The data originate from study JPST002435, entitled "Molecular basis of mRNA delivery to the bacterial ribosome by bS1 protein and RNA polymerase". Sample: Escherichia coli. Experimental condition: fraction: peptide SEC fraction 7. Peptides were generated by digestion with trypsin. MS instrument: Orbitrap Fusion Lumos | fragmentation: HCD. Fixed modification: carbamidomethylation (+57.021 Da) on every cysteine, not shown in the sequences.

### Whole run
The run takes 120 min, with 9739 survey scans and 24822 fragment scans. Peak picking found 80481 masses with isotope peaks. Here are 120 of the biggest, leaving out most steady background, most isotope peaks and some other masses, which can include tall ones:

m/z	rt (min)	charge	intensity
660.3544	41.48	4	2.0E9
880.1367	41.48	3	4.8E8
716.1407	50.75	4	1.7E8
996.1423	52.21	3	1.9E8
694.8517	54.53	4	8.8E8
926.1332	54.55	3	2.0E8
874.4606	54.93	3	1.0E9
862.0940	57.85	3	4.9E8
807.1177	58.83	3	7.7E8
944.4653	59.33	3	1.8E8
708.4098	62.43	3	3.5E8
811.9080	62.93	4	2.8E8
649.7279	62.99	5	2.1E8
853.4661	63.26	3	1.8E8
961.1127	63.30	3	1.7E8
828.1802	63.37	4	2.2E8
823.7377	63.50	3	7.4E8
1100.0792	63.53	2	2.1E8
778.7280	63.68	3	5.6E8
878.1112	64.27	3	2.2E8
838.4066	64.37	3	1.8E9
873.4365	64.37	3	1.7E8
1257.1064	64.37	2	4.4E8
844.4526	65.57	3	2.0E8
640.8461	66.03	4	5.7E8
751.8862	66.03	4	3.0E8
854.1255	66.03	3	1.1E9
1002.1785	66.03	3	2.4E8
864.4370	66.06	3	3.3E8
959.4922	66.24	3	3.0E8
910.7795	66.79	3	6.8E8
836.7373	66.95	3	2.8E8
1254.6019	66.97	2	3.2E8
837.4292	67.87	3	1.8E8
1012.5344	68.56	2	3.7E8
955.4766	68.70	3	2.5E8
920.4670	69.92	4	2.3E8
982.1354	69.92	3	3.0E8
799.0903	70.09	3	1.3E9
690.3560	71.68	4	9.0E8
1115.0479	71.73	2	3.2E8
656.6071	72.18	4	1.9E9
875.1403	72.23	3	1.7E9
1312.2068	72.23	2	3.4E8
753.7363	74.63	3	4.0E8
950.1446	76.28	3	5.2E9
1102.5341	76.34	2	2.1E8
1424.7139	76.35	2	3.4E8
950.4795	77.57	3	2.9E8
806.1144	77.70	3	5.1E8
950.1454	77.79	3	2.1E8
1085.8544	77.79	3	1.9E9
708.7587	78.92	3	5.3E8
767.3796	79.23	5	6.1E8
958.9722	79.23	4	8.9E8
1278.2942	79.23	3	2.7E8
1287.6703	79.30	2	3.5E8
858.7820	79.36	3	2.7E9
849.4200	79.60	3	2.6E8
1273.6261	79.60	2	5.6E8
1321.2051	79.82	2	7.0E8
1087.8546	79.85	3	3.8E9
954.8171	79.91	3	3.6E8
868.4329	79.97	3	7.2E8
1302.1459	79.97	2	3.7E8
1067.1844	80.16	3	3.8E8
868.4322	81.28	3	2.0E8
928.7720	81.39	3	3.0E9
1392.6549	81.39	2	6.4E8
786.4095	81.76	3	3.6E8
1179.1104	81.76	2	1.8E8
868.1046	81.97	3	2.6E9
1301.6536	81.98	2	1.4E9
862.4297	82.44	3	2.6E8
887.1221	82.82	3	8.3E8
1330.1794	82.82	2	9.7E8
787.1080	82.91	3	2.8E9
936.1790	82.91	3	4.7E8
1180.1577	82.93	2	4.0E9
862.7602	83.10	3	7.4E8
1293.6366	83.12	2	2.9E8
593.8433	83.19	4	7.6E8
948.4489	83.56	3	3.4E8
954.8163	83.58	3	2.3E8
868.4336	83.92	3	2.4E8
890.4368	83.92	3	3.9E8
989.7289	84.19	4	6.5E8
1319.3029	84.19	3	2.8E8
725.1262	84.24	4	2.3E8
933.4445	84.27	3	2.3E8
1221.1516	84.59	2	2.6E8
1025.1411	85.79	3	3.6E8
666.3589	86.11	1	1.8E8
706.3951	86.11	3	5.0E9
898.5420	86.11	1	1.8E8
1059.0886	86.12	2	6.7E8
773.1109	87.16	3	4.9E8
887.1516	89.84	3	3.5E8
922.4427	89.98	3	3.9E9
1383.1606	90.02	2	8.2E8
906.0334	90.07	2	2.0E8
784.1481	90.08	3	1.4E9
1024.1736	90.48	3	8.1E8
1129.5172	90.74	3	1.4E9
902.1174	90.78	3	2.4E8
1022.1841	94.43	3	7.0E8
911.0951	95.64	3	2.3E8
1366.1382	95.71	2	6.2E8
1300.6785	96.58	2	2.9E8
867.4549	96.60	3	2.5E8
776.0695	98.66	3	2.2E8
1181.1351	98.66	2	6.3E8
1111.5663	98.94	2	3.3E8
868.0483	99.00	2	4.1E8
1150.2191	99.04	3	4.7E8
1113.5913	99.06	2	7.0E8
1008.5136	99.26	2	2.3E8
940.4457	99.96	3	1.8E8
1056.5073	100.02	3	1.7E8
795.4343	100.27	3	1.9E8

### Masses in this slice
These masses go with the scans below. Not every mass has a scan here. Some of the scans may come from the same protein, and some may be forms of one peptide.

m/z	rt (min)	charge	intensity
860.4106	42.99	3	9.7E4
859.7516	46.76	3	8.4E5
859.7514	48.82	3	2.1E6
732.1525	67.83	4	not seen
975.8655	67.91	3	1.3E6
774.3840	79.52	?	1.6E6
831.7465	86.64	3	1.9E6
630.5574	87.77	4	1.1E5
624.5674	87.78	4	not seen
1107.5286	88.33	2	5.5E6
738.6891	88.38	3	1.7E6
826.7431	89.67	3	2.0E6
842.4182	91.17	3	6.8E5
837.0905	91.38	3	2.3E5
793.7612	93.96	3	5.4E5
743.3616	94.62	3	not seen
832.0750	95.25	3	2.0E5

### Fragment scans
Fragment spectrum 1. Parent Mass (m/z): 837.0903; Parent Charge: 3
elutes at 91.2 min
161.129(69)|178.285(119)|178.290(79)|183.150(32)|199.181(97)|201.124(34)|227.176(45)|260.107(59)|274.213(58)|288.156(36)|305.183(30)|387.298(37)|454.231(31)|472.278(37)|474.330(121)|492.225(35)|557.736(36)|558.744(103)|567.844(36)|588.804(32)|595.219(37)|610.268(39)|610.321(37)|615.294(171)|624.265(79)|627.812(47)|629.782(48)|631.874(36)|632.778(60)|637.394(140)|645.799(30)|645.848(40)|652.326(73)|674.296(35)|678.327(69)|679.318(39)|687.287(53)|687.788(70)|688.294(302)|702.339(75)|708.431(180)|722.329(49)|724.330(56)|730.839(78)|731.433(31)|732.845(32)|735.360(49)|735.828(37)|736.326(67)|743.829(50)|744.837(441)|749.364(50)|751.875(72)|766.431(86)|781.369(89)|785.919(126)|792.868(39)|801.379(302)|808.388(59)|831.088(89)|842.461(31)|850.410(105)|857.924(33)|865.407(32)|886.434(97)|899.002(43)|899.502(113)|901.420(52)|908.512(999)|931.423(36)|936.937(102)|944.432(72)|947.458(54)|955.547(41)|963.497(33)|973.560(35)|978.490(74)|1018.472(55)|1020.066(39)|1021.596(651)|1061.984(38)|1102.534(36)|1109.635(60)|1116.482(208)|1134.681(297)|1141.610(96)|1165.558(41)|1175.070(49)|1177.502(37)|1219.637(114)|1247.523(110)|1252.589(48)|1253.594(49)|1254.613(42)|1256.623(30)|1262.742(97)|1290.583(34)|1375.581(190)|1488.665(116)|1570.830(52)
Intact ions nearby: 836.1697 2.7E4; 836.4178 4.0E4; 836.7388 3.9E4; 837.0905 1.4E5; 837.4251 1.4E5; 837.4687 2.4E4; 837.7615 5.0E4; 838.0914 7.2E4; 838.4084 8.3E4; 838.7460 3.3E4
Putative peptide: unidentified

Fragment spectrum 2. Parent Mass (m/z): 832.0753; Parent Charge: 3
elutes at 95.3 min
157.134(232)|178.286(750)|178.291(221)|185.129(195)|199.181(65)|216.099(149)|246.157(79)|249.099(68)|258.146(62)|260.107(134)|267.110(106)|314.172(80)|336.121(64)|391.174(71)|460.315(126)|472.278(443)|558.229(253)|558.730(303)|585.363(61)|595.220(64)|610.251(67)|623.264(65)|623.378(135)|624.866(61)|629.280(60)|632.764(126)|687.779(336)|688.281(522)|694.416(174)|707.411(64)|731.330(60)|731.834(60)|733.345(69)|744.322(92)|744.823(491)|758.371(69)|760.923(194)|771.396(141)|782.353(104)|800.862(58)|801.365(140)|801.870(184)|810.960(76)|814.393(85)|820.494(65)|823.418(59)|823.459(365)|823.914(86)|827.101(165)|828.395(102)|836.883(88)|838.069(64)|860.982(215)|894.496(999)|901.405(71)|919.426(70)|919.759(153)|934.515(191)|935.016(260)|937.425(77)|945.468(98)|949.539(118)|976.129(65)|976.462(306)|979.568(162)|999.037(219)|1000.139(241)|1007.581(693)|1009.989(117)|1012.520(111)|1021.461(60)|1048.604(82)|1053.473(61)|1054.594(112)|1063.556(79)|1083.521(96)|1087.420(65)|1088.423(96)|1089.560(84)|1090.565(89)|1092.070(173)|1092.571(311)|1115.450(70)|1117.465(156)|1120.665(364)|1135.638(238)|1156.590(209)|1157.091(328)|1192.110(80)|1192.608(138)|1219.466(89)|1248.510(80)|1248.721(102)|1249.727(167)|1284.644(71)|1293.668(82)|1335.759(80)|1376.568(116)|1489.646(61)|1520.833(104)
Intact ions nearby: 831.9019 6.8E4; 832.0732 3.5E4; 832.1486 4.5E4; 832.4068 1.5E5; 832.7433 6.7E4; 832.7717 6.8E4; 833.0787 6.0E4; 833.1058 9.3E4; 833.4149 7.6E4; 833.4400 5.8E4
Putative peptide: M[+15.9949]VHN[-17.0265]GIEYGDMQLIAEAYSLLK, 30%
Protein: 6-phosphogluconate dehydrogenase, decarboxylating (gnd, P00350), if the peptide is right
Ions assigned: 314.172 is int(IAE), 336.121 is int(YGD), 391.174 is int(VHN[-17.0265]G), 460.315 is y4, 558.229 is b10^2, 558.730 is b10^2+i, 623.378 is y5, 624.866 is y11^2, 687.779 is b12^2, 688.281 is b12^2+i, 694.416 is y6, 744.322 is b13^2, 800.862 is b14^2, 823.459 is y7, 894.496 is y8, 1007.581 is y9, 1115.450 is b10, 1120.665 is y10, 1248.721 is y11

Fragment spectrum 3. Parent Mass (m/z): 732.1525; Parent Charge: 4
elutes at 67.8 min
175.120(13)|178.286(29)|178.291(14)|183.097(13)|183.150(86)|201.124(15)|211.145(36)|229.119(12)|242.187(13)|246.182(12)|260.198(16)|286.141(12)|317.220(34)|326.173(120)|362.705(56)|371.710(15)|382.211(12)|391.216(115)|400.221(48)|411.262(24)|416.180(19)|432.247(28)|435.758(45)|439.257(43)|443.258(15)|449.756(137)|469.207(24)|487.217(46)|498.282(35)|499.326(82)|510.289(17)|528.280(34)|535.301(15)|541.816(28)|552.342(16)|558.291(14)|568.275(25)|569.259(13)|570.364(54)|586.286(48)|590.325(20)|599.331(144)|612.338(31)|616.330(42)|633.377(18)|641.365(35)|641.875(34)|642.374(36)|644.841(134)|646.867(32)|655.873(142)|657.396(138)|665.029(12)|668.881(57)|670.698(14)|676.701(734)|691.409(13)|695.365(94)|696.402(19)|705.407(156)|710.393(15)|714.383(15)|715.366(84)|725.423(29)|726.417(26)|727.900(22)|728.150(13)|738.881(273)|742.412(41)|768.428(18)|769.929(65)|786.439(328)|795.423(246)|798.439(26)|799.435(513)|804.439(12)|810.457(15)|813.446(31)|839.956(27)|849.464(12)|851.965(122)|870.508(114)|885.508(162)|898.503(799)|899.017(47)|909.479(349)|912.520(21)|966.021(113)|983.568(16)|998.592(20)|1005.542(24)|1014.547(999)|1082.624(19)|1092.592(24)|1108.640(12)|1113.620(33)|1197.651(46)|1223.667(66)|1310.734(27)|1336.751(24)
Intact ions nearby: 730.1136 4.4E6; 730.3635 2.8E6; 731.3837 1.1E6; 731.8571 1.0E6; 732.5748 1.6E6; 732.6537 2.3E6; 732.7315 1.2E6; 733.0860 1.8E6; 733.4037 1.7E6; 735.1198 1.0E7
Putative peptide: RIEELTGVPIDIISTGPDRTETMILR, 99%
Protein: Adenylosuccinate synthetase (purA, P0A7D6)
Ions assigned: 175.120 is y1, 183.150 is int(PI-28), 201.124 is int(IS), 211.145 is int(PI), 229.119 is int(ID), 326.173 is int(PID), 362.705 is b6-18^2, 371.710 is b6^2, 382.211 is b3-17, 391.216 is b7-18^2, 400.221 is b7^2, 439.257 is int(PIDI), 449.756 is b8^2, 498.282 is b9^2, 510.289 is y8^2, 528.280 is b4, 552.342 is int(PIDII), 612.338 is b11^2, 616.330 is y10^2, 633.377 is y5, 641.365 is b5, 644.841 is y11^2, 668.881 is b12^2, 676.701 is y18^3, 695.365 is y12^2, 725.423 is b13^2, 727.900 is precursor-17^4, 728.150 is precursor-17^4+i, 738.881 is y13^2, 742.412 is b6, 795.423 is y14^2, 799.435 is b7, 810.457 is b15-18^2, 851.965 is y15^2, 870.508 is a8, 898.503 is b8, 909.479 is y16^2, 966.021 is y17^2, 1005.542 is y18-18^2, 1014.547 is y18^2, 1092.592 is y20^2, 1108.640 is b10, 1223.667 is b11, 1336.751 is b12

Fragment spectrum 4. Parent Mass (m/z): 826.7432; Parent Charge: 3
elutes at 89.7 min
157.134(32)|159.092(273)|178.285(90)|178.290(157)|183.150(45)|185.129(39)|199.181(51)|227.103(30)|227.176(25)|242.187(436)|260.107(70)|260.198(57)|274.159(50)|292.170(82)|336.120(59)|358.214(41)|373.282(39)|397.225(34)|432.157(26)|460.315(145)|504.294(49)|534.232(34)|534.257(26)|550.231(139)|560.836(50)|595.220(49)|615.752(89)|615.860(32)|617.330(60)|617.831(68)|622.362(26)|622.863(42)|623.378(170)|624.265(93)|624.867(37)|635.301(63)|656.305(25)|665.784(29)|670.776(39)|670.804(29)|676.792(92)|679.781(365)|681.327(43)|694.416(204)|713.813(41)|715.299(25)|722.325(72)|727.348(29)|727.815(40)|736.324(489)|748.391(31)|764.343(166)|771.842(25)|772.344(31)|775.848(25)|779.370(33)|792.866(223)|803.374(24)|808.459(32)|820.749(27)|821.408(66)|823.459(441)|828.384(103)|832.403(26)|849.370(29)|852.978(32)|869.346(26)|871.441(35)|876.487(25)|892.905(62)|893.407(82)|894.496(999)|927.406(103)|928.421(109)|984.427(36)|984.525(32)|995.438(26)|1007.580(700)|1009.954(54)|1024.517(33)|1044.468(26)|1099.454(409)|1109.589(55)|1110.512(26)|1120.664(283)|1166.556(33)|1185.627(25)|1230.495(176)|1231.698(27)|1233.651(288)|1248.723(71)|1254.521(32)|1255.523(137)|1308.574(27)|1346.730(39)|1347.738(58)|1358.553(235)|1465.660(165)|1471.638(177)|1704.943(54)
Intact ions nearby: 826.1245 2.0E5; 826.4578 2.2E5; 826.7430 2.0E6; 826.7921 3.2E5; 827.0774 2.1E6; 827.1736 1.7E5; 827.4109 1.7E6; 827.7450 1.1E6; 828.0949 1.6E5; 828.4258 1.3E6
Putative peptide: MVHN[-17.0265]GIEYGDMQLIAEAYSLLK, 65%
Protein: 6-phosphogluconate dehydrogenase, decarboxylating (gnd, P00350), if the peptide is right
Ions assigned: 157.134 is int(IA-28), 185.129 is int(IA), 199.181 is int(LI-28), 227.176 is int(LI), 242.187 is y2-18, 260.107 is int(MQ), 260.198 is y2, 336.120 is int(YGD), 373.282 is y3, 432.157 is int(GDMQ), 460.315 is y4, 504.294 is y9^2, 550.231 is b10^2, 560.836 is y10^2, 615.752 is b11^2, 615.860 is y11-18^2, 623.378 is y5, 624.867 is y11^2, 635.301 is b6, 670.776 is b12-18^2, 679.781 is b12^2, 694.416 is y6, 727.815 is b13-17^2, 736.324 is b13^2, 764.343 is b7, 792.866 is b14^2, 823.459 is y7, 828.384 is b15^2, 876.487 is y8-18, 892.905 is b16^2, 893.407 is b16^2+i, 894.496 is y8, 927.406 is b8, 928.421 is b17^2, 984.427 is b9, 1007.580 is y9, 1009.954 is b18^2, 1044.468 is b19-18^2, 1099.454 is b10, 1120.664 is y10, 1166.556 is b21^2, 1230.495 is b11, 1231.698 is y11-17, 1248.723 is y11, 1358.553 is b12, 1471.638 is b13

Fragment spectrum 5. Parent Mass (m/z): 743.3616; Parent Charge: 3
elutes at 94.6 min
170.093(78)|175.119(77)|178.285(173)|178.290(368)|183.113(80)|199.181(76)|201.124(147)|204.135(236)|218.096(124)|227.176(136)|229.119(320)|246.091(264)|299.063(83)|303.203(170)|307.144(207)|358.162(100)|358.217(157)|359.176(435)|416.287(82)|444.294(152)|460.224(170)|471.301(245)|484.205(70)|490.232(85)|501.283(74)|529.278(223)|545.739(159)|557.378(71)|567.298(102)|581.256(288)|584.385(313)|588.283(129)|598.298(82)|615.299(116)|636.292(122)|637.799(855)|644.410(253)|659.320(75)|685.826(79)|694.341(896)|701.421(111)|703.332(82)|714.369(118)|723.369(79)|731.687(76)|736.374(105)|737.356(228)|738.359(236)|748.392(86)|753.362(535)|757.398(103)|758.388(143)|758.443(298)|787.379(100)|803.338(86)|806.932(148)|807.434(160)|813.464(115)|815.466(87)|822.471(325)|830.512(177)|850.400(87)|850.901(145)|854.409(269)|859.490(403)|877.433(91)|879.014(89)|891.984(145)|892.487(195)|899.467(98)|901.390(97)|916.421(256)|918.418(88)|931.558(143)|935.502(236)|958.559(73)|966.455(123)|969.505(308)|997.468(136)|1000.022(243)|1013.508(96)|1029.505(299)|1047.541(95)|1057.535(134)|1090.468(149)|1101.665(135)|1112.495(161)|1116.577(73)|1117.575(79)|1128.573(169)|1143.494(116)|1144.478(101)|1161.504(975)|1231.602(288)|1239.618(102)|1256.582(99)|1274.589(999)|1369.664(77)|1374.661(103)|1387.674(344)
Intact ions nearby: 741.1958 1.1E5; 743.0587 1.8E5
Putative peptide: VGAGPFPTELFDE[+14.0157]TGEFLCK, 40%
Protein: Adenylosuccinate synthetase (purA, P0A7D6), if the peptide is right
Ions assigned: 307.144 is y2, 490.232 is y8-18^2, 501.283 is a6, 529.278 is b6, 567.298 is y4, 737.356 is precursor-18^3, 753.362 is y6, 850.400 is y14^2, 850.901 is y14^2+i, 854.409 is y7, 969.505 is b10, 997.468 is y8, 1112.495 is y9, 1116.577 is b11, 1117.575 is b11+i, 1231.602 is b12, 1374.661 is b13

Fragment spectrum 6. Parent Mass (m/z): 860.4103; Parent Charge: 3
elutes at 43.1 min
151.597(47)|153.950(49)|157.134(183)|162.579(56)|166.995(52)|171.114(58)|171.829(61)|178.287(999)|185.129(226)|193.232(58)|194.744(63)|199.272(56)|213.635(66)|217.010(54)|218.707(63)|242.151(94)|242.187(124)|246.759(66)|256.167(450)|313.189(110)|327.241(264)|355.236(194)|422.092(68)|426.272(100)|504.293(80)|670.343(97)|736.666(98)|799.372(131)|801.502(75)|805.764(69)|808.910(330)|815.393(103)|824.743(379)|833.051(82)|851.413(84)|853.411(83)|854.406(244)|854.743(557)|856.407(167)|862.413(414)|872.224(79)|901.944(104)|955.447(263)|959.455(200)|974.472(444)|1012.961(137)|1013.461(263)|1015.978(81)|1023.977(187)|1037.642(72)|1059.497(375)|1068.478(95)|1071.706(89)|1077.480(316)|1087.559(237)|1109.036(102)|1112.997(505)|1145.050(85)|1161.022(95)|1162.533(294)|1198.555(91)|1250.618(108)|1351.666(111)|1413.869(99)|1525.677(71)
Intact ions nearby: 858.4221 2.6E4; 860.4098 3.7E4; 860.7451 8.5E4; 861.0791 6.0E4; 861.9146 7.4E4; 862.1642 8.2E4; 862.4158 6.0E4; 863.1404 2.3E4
Putative peptide: IAAVAEDGEP[+15.9949]CVTYIGADGAGHYVK, 40%
Protein: 6-phosphogluconate dehydrogenase, decarboxylating (gnd, P00350), if the peptide is right
Ions assigned: 157.134 is a2, 171.114 is int(AV), 185.129 is b2, 242.151 is int(AAV), 256.167 is b3, 313.189 is int(AAVA), 327.241 is a4, 355.236 is b4, 426.272 is b5, 670.343 is b7, 853.411 is y16-18^2, 854.406 is precursor-18^3, 854.743 is precursor-17^3, 856.407 is b9, 862.413 is y16^2, 955.447 is y18^2, 974.472 is y10, 1012.961 is y19^2, 1013.461 is y19^2+i, 1068.478 is y20-18^2, 1077.480 is y20^2, 1087.559 is y11, 1112.997 is y21^2, 1162.533 is y22^2, 1250.618 is y12, 1351.666 is y13

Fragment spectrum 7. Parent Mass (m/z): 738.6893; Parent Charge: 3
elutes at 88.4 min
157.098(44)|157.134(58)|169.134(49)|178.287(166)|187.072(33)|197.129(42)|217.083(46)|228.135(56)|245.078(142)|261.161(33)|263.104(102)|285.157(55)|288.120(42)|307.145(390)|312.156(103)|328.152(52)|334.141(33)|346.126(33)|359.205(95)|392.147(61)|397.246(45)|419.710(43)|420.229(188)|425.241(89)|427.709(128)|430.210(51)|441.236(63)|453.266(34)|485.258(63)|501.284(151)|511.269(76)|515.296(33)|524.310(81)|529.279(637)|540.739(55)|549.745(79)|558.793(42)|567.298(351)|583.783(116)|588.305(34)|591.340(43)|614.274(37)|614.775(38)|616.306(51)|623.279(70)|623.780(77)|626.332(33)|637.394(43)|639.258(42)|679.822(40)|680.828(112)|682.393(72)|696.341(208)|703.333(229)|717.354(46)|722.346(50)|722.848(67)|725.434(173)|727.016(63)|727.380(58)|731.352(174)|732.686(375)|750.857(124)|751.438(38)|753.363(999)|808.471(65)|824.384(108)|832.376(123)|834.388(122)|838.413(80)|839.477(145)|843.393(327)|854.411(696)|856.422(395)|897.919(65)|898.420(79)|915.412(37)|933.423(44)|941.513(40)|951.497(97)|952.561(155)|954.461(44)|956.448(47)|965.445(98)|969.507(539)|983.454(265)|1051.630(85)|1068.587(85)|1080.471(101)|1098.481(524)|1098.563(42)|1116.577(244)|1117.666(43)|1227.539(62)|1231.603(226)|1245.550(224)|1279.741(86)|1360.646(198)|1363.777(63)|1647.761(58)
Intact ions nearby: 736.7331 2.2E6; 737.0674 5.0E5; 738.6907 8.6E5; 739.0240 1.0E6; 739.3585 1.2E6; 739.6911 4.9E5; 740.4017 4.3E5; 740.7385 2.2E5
Putative peptide: VGAGPFPTELFDETGEFLCK, 99%
Protein: Adenylosuccinate synthetase (purA, P0A7D6)
Ions assigned: 157.098 is b2, 187.072 is int(GE), 217.083 is int(DE-28), 228.135 is b3, 245.078 is int(DE), 261.161 is int(LF), 263.104 is int(FD), 285.157 is b4, 288.120 is int(ETG), 307.145 is y2, 328.152 is int(PTE), 334.141 is int(GEF), 346.126 is int(DET), 392.147 is int(FDE), 420.229 is y3, 427.709 is y7^2, 441.236 is int(PTEL), 501.284 is a6, 511.269 is b6-18, 529.279 is b6, 540.739 is y9-18^2, 549.745 is y9^2, 567.298 is y4, 588.305 is int(PTELF), 614.274 is y10-18^2, 614.775 is y10-18^2+i, 623.279 is y10^2, 623.780 is y10^2+i, 626.332 is b7, 679.822 is y11^2, 696.341 is y5, 703.333 is int(PTELFD), 727.380 is b8, 732.686 is precursor-18^3, 753.363 is y6, 834.388 is y14-18^2, 838.413 is b9-18, 843.393 is y14^2, 854.411 is y7, 856.422 is b9, 941.513 is a10, 951.497 is b10-18, 956.448 is y16-18^2, 965.445 is y16^2, 969.507 is b10, 983.454 is y8, 1080.471 is y9-18, 1098.481 is y9, 1098.563 is b11-18, 1116.577 is b11, 1227.539 is y10-18, 1231.603 is b12, 1245.550 is y10, 1360.646 is b13, 1647.761 is b16

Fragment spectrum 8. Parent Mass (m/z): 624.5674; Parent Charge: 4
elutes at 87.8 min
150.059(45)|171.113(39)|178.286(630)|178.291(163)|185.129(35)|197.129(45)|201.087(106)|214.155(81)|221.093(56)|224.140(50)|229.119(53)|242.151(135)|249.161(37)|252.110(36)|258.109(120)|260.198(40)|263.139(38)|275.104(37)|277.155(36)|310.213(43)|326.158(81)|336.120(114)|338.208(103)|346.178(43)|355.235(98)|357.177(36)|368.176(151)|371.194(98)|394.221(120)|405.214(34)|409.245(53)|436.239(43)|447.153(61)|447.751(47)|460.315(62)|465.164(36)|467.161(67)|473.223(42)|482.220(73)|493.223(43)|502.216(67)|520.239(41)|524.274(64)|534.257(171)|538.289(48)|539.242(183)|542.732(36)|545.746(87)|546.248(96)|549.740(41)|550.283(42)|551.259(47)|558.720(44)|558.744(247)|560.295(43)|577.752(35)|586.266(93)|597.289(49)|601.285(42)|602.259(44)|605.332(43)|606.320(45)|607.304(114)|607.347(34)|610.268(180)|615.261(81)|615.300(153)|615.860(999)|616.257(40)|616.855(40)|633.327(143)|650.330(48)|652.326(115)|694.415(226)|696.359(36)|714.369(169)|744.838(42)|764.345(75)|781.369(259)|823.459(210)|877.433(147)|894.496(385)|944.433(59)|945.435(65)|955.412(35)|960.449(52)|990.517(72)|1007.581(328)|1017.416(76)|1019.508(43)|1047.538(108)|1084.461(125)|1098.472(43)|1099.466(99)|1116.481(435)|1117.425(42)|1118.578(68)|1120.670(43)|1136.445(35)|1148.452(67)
Putative peptide: MVHNGIEYGDMQLIAEAYSLLK, 99%
Protein: 6-phosphogluconate dehydrogenase, decarboxylating (gnd, P00350)
Ions assigned: 171.113 is int(GI), 185.129 is int(IA), 201.087 is int(AE), 214.155 is int(QL-28), 221.093 is int(YG), 242.151 is int(QL), 252.110 is int(HN), 260.198 is y2, 336.120 is int(YGD), 355.235 is int(QLI), 368.176 is b3, 447.751 is y8^2, 460.315 is y4, 465.164 is int(EYGD), 467.161 is int(YGDM), 482.220 is b4, 539.242 is b5, 549.740 is b10-18^2, 558.744 is b10^2, 615.261 is b11-18^2, 615.860 is y11-18^2, 652.326 is b6, 694.415 is y6, 744.838 is b13^2, 764.345 is b7-17, 781.369 is b7, 823.459 is y7, 894.496 is y8, 944.433 is b8, 945.435 is b8+i, 1007.581 is y9, 1098.472 is b10-18, 1116.481 is b10, 1120.670 is y10

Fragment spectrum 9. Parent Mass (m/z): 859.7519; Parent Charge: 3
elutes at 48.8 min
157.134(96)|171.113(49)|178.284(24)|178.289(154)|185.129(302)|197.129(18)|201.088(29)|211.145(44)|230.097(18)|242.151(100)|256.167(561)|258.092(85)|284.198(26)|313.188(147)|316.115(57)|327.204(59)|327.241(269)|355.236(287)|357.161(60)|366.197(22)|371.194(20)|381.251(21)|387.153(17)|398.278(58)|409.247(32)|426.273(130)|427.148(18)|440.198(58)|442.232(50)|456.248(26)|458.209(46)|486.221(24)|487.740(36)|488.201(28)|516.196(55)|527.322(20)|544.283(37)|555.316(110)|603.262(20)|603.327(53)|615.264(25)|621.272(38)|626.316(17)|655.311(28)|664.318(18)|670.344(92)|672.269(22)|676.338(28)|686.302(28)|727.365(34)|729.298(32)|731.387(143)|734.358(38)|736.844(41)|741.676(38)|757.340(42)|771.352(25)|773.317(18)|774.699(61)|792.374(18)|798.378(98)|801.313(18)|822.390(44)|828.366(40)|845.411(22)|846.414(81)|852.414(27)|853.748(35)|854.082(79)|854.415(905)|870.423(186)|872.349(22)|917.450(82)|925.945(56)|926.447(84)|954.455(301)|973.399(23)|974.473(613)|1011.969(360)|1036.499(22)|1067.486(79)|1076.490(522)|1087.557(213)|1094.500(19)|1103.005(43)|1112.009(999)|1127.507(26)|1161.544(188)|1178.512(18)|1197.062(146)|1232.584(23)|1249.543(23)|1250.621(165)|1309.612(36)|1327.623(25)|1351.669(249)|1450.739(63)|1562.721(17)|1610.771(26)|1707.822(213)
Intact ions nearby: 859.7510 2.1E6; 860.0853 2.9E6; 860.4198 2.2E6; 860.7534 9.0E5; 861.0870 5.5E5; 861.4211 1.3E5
Putative peptide: IAAVAEDGE[+14.0157]PCVTYIGADGAGHYVK, 90%
Protein: 6-phosphogluconate dehydrogenase, decarboxylating (gnd, P00350)
Ions assigned: 157.134 is a2, 171.113 is int(AV), 185.129 is b2, 201.088 is int(AE), 230.097 is int(PC-28), 242.151 is int(AAV), 256.167 is b3, 258.092 is int(PC), 313.188 is int(AAVA), 316.115 is int(AED), 327.241 is a4, 355.236 is b4, 357.161 is int(PCV), 366.197 is y7^2, 371.194 is int(AVAE), 398.278 is a5, 409.247 is y3, 426.273 is b5, 458.209 is int(PCVT), 487.740 is y10^2, 527.322 is a6, 544.283 is y11^2, 555.316 is b6, 603.327 is y5, 621.272 is int(PCVTY), 670.344 is b7, 676.338 is y13^2, 727.365 is b8, 731.387 is y7, 734.358 is int(PCVTYI), 774.699 is y22^3, 798.378 is y23^3, 845.411 is y16-18^2, 846.414 is y8, 852.414 is b9-18, 853.748 is precursor-18^3, 854.082 is precursor-17^3, 854.415 is y16^2, 870.423 is b9, 917.450 is y9, 925.945 is y17^2, 926.447 is y17^2+i, 954.455 is y18^2, 974.473 is y10, 1011.969 is y19^2, 1067.486 is y20-18^2, 1076.490 is y20^2, 1087.557 is y11, 1103.005 is y21-18^2, 1112.009 is y21^2, 1127.507 is b11, 1161.544 is y22^2, 1197.062 is y23^2, 1232.584 is y24^2, 1250.621 is y12, 1309.612 is b13-18, 1327.623 is b13, 1351.669 is y13, 1450.739 is y14, 1610.771 is y15, 1707.822 is y16

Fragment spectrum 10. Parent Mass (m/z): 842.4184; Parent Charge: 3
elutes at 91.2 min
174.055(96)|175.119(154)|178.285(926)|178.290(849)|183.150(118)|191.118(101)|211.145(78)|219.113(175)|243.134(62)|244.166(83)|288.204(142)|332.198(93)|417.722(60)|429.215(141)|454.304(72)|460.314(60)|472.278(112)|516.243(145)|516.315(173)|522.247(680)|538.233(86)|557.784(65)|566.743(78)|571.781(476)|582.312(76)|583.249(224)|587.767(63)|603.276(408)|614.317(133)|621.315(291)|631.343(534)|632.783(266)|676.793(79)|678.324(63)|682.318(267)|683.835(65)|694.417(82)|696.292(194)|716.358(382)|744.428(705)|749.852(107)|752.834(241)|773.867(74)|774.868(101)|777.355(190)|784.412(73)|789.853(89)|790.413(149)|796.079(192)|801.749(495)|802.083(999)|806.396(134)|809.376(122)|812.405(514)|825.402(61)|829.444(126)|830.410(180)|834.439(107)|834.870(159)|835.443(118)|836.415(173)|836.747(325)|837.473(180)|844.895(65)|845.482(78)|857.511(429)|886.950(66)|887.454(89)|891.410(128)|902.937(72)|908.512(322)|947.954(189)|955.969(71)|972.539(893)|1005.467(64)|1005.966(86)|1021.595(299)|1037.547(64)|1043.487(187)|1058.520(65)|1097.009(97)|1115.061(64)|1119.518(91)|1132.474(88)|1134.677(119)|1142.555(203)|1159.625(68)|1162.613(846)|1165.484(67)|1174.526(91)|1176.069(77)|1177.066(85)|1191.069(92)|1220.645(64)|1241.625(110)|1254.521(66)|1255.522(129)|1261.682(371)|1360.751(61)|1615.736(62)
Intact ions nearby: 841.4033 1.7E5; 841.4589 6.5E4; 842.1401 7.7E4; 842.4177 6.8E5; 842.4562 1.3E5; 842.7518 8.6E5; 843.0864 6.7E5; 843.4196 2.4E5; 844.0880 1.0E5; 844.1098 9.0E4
Putative peptide: M[+15.9949]VHNGIEYGDMQLIAE[+14.0157]AYSLLK, 35%
Protein: 6-phosphogluconate dehydrogenase, decarboxylating (gnd, P00350), if the peptide is right
Ions assigned: 460.314 is y4, 566.743 is b10^2, 694.417 is y6, 696.292 is b12^2, 752.834 is b13^2, 809.376 is b14^2, 836.415 is precursor-18^3, 836.747 is precursor-17^3, 837.473 is y7, 844.895 is b15^2, 908.512 is y8, 1021.595 is y9, 1132.474 is b10, 1134.677 is y10

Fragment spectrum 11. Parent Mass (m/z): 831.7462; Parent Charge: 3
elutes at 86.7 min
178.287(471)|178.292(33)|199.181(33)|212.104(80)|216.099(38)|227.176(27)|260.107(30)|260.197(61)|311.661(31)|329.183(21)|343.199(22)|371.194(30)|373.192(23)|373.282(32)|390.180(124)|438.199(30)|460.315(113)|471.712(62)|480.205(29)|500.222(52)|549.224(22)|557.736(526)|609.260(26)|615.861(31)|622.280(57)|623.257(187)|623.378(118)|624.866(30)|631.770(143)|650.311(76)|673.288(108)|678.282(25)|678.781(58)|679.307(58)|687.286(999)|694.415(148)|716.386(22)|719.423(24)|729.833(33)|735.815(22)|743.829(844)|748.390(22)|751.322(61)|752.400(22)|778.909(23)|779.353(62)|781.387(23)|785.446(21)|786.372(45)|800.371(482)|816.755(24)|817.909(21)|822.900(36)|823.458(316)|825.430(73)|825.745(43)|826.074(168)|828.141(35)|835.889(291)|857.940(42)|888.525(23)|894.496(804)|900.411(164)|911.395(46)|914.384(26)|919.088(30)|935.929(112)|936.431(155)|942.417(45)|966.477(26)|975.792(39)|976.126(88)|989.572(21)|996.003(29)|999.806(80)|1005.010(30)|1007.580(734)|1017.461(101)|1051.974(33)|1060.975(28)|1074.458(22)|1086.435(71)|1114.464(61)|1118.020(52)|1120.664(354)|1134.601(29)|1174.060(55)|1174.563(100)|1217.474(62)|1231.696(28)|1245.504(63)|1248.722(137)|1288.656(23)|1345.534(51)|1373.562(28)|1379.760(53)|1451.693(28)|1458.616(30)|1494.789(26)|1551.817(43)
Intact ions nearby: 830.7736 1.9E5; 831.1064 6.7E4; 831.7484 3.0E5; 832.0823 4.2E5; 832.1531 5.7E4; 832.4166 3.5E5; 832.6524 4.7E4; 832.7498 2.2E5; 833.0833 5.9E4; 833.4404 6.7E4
Putative peptide: M[+15.9949]VHNGIE[-18.0106]YGDMQLIAEAYSLLK, 45%
Protein: 6-phosphogluconate dehydrogenase, decarboxylating (gnd, P00350), if the peptide is right
Ions assigned: 199.181 is int(LI-28), 227.176 is int(LI), 260.107 is int(MQ), 260.197 is y2, 373.192 is int(MQL), 373.282 is y3, 390.180 is b7^2, 460.315 is y4, 471.712 is b8^2, 480.205 is b4-18, 500.222 is b9^2, 549.224 is b10-17^2, 557.736 is b10^2, 615.861 is y11-18^2, 623.257 is b11^2, 623.378 is y5, 624.866 is y11^2, 650.311 is b6-18, 678.282 is b12-18^2, 687.286 is b12^2, 694.415 is y6, 743.829 is b13^2, 779.353 is b7, 800.371 is b14^2, 823.458 is y7, 825.745 is precursor-18^3, 826.074 is precursor-17^3, 835.889 is b15^2, 857.940 is y15^2, 894.496 is y8, 900.411 is b16^2, 935.929 is b17^2, 936.431 is b17^2+i, 942.417 is b8, 989.572 is y9-18, 1007.580 is y9, 1017.461 is b18^2, 1051.974 is b19-18^2, 1060.975 is b19^2, 1114.464 is b10, 1120.664 is y10, 1174.060 is b21^2, 1174.563 is b21^2+i, 1231.696 is y11-17, 1245.504 is b11, 1248.722 is y11, 1373.562 is b12, 1379.760 is y12, 1494.789 is y13, 1551.817 is y14

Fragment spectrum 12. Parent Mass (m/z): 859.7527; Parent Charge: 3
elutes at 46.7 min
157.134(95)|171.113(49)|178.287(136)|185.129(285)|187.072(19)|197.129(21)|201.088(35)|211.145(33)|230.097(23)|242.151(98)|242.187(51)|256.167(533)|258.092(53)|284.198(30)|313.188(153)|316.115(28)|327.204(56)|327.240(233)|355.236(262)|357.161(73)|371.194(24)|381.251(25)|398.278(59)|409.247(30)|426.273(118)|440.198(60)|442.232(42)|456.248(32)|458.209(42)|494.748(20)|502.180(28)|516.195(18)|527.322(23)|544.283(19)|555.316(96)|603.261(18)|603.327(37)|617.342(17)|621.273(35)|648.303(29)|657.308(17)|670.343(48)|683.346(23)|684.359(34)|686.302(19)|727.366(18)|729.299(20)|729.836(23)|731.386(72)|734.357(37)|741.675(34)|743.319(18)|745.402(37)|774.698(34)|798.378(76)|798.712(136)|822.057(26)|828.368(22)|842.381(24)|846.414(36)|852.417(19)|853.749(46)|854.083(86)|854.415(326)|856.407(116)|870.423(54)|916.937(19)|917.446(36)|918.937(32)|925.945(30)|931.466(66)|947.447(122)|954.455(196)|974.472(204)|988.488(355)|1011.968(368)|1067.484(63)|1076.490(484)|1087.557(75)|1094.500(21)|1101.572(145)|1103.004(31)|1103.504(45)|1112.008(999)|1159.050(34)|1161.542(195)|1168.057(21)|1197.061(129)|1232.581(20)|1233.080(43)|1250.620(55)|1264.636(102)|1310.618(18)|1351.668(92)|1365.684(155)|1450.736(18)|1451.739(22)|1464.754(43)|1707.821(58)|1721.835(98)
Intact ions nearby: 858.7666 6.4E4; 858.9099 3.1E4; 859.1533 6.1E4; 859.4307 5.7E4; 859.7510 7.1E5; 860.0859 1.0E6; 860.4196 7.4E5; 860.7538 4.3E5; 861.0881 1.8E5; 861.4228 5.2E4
Putative peptide: unknown

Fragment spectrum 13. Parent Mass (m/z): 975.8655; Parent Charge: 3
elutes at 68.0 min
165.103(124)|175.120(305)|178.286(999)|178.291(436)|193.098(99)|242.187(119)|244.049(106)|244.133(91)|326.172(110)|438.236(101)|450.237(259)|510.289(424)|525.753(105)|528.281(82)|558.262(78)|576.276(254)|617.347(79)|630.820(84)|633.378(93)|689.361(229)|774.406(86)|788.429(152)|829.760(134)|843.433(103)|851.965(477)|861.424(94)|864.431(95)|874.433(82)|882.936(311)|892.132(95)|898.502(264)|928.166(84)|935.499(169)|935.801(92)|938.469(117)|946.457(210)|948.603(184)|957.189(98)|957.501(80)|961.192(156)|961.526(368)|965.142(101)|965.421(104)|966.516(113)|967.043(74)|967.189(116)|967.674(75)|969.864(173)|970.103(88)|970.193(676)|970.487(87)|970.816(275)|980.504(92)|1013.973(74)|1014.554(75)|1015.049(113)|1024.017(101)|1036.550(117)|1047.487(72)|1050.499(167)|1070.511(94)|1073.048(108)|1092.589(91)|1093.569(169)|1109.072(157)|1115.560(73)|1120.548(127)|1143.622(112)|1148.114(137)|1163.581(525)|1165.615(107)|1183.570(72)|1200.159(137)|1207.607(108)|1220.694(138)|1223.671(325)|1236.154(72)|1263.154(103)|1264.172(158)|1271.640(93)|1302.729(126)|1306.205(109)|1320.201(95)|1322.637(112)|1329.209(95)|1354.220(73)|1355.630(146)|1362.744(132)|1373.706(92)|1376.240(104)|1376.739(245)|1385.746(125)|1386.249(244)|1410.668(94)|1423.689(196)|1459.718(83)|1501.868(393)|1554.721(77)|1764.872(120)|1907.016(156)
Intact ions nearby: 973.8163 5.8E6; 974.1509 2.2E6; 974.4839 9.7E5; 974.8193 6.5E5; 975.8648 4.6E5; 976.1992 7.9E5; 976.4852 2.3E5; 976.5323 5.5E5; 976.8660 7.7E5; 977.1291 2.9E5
The same neutral mass as scan 3, at another charge and at about the same time. The peaks in common include scan 3's b8, b11, y1, y5, y8^2, y15^2, y18^2 and y20^2.
Putative peptide: RIEELTGVPIDIISTGPDRTETMILR, 90%
Protein: Adenylosuccinate synthetase (purA, P0A7D6)
Ions assigned: 175.120 is y1, 326.172 is int(PID), 510.289 is y8^2, 528.281 is b4, 633.378 is y5, 851.965 is y15^2, 898.502 is b8, 957.501 is y17-17^2, 969.864 is precursor-18^3, 970.193 is precursor-17^3, 1014.554 is y18^2, 1015.049 is y18^2+i, 1092.589 is y20^2, 1223.671 is b11, 1263.154 is b23^2, 1264.172 is y23^2, 1271.640 is y11-17, 1320.201 is y24-17^2, 1376.240 is b25^2, 1376.739 is y25-17^2, 1459.718 is y13-17, 1907.016 is b18

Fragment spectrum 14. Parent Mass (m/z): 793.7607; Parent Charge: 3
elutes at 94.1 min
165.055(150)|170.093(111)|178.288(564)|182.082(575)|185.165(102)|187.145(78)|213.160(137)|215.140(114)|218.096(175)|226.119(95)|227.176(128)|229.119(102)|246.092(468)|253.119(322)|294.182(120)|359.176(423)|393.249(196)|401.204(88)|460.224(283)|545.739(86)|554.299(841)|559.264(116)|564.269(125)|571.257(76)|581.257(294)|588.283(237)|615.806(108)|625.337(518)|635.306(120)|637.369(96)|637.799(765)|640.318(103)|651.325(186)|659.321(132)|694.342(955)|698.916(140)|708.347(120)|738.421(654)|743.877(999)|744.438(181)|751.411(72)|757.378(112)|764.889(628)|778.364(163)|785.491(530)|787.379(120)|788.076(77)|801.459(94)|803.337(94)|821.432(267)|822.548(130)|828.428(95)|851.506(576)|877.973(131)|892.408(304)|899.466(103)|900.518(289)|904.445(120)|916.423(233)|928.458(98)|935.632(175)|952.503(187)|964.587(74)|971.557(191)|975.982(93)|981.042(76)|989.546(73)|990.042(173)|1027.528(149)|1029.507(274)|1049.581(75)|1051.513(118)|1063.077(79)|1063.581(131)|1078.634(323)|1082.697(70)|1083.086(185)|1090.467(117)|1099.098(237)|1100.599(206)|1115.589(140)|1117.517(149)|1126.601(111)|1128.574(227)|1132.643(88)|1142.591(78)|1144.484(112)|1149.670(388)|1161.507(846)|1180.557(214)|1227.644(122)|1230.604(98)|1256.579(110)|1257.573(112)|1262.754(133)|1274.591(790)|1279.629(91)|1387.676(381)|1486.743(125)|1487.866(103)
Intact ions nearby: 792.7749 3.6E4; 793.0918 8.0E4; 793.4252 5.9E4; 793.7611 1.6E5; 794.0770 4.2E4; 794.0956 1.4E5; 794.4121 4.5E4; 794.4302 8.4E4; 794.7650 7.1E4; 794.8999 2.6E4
Putative peptide: ITDAYAE[+14.0157]NPQIANLLLAPYFK, 90%
Protein: 6-phosphogluconate dehydrogenase, decarboxylating (gnd, P00350)
Ions assigned: 187.145 is a2, 215.140 is b2, 294.182 is y2, 401.204 is b4, 554.299 is y4, 564.269 is b5, 625.337 is y5, 635.306 is b6, 637.369 is int(PQIANL), 738.421 is y6, 744.438 is y13^2, 778.364 is b7, 801.459 is y14^2, 851.506 is y7, 892.408 is b8, 964.587 is y8, 981.042 is y17-18^2, 990.042 is y17^2, 1078.634 is y9, 1117.517 is b10, 1132.643 is y10-17, 1149.670 is y10, 1230.604 is b11, 1262.754 is y11, 1487.866 is y13

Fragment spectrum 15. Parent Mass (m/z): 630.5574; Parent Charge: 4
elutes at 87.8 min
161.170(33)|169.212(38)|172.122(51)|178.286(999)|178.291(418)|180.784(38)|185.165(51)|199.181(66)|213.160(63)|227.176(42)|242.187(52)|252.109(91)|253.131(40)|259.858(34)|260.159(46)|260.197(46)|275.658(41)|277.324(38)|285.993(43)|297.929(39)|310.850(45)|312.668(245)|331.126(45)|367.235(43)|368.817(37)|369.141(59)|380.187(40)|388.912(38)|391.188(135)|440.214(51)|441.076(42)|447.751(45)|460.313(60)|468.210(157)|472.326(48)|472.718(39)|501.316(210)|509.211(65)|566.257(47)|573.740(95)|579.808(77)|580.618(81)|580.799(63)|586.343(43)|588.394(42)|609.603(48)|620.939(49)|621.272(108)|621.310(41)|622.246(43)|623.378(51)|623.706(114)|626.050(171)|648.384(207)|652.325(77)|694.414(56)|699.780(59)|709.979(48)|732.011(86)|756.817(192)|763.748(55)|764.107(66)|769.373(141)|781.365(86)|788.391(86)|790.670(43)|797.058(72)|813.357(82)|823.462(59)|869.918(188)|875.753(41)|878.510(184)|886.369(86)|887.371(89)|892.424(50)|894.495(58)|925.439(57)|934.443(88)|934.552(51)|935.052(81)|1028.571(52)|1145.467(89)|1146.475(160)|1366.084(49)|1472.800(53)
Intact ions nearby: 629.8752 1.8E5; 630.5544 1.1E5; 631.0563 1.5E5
Putative peptide: MVHNGIEYGDMQLIAEAYSLLK with an aluminium ion in place of three protons (+23.958 Da); the site is not settled, 40%
Protein: 6-phosphogluconate dehydrogenase, decarboxylating (gnd, P00350), if the peptide is right
Ions assigned: 242.187 is y2-18, 260.197 is y2, 391.188 is b7^2, 447.751 is y8^2, 460.313 is y4, 472.718 is b8^2, 623.378 is y5, 626.050 is precursor-18^4, 652.325 is b6, 694.414 is y6, 756.817 is b13^2, 781.365 is b7, 788.391 is y14^2, 813.357 is b14^2, 823.462 is y7, 869.918 is y15^2, 894.495 is y8, 925.439 is y16-18^2, 934.443 is y16^2

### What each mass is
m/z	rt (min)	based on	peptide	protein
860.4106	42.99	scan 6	IAAVAEDGEP[+15.9949]CVTYIGADGAGHYVK (only a guess)	gnd, if the peptide is right
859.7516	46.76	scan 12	unassigned	-
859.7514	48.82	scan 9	IAAVAEDGE[+14.0157]PCVTYIGADGAGHYVK	gnd
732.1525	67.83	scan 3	RIEELTGVPIDIISTGPDRTETMILR	purA
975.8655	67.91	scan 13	RIEELTGVPIDIISTGPDRTETMILR	purA
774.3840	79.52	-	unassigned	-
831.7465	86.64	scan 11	M[+15.9949]VHNGIE[-18.0106]YGDMQLIAEAYSLLK (only a guess)	gnd, if the peptide is right
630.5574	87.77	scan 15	MVHNGIEYGDMQLIAEAYSLLK and an aluminium ion in place of three protons (+23.958 Da), position not fixed by the fragments (only a guess)	gnd, if the peptide is right
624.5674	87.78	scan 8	MVHNGIEYGDMQLIAEAYSLLK	gnd
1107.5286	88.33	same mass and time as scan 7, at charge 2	VGAGPFPTELFDETGEFLCK	purA
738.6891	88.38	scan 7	VGAGPFPTELFDETGEFLCK	purA
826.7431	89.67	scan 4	MVHN[-17.0265]GIEYGDMQLIAEAYSLLK (uncertain)	gnd, if the peptide is right
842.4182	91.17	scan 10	M[+15.9949]VHNGIEYGDMQLIAE[+14.0157]AYSLLK (only a guess)	gnd, if the peptide is right
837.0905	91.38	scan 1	unassigned	-
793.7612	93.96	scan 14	ITDAYAE[+14.0157]NPQIANLLLAPYFK	gnd
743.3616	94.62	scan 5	VGAGPFPTELFDE[+14.0157]TGEFLCK (only a guess)	purA, if the peptide is right
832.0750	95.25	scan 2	M[+15.9949]VHN[-17.0265]GIEYGDMQLIAEAYSLLK (only a guess)	gnd, if the peptide is right

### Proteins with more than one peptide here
- Scans 3, 7 and 13: 2 peptides of Adenylosuccinate synthetase (purA, P0A7D6). These scans cover residues 274-293 and 402-427 of its 432 residues. Scan 5 may belong here too.
- Scans 8, 9 and 14: 3 peptides of 6-phosphogluconate dehydrogenase, decarboxylating (gnd, P00350). These scans cover residues 159-205 and 374-394 of its 468 residues. Scans 2, 4, 6, 10, 11 and 15 may belong here too.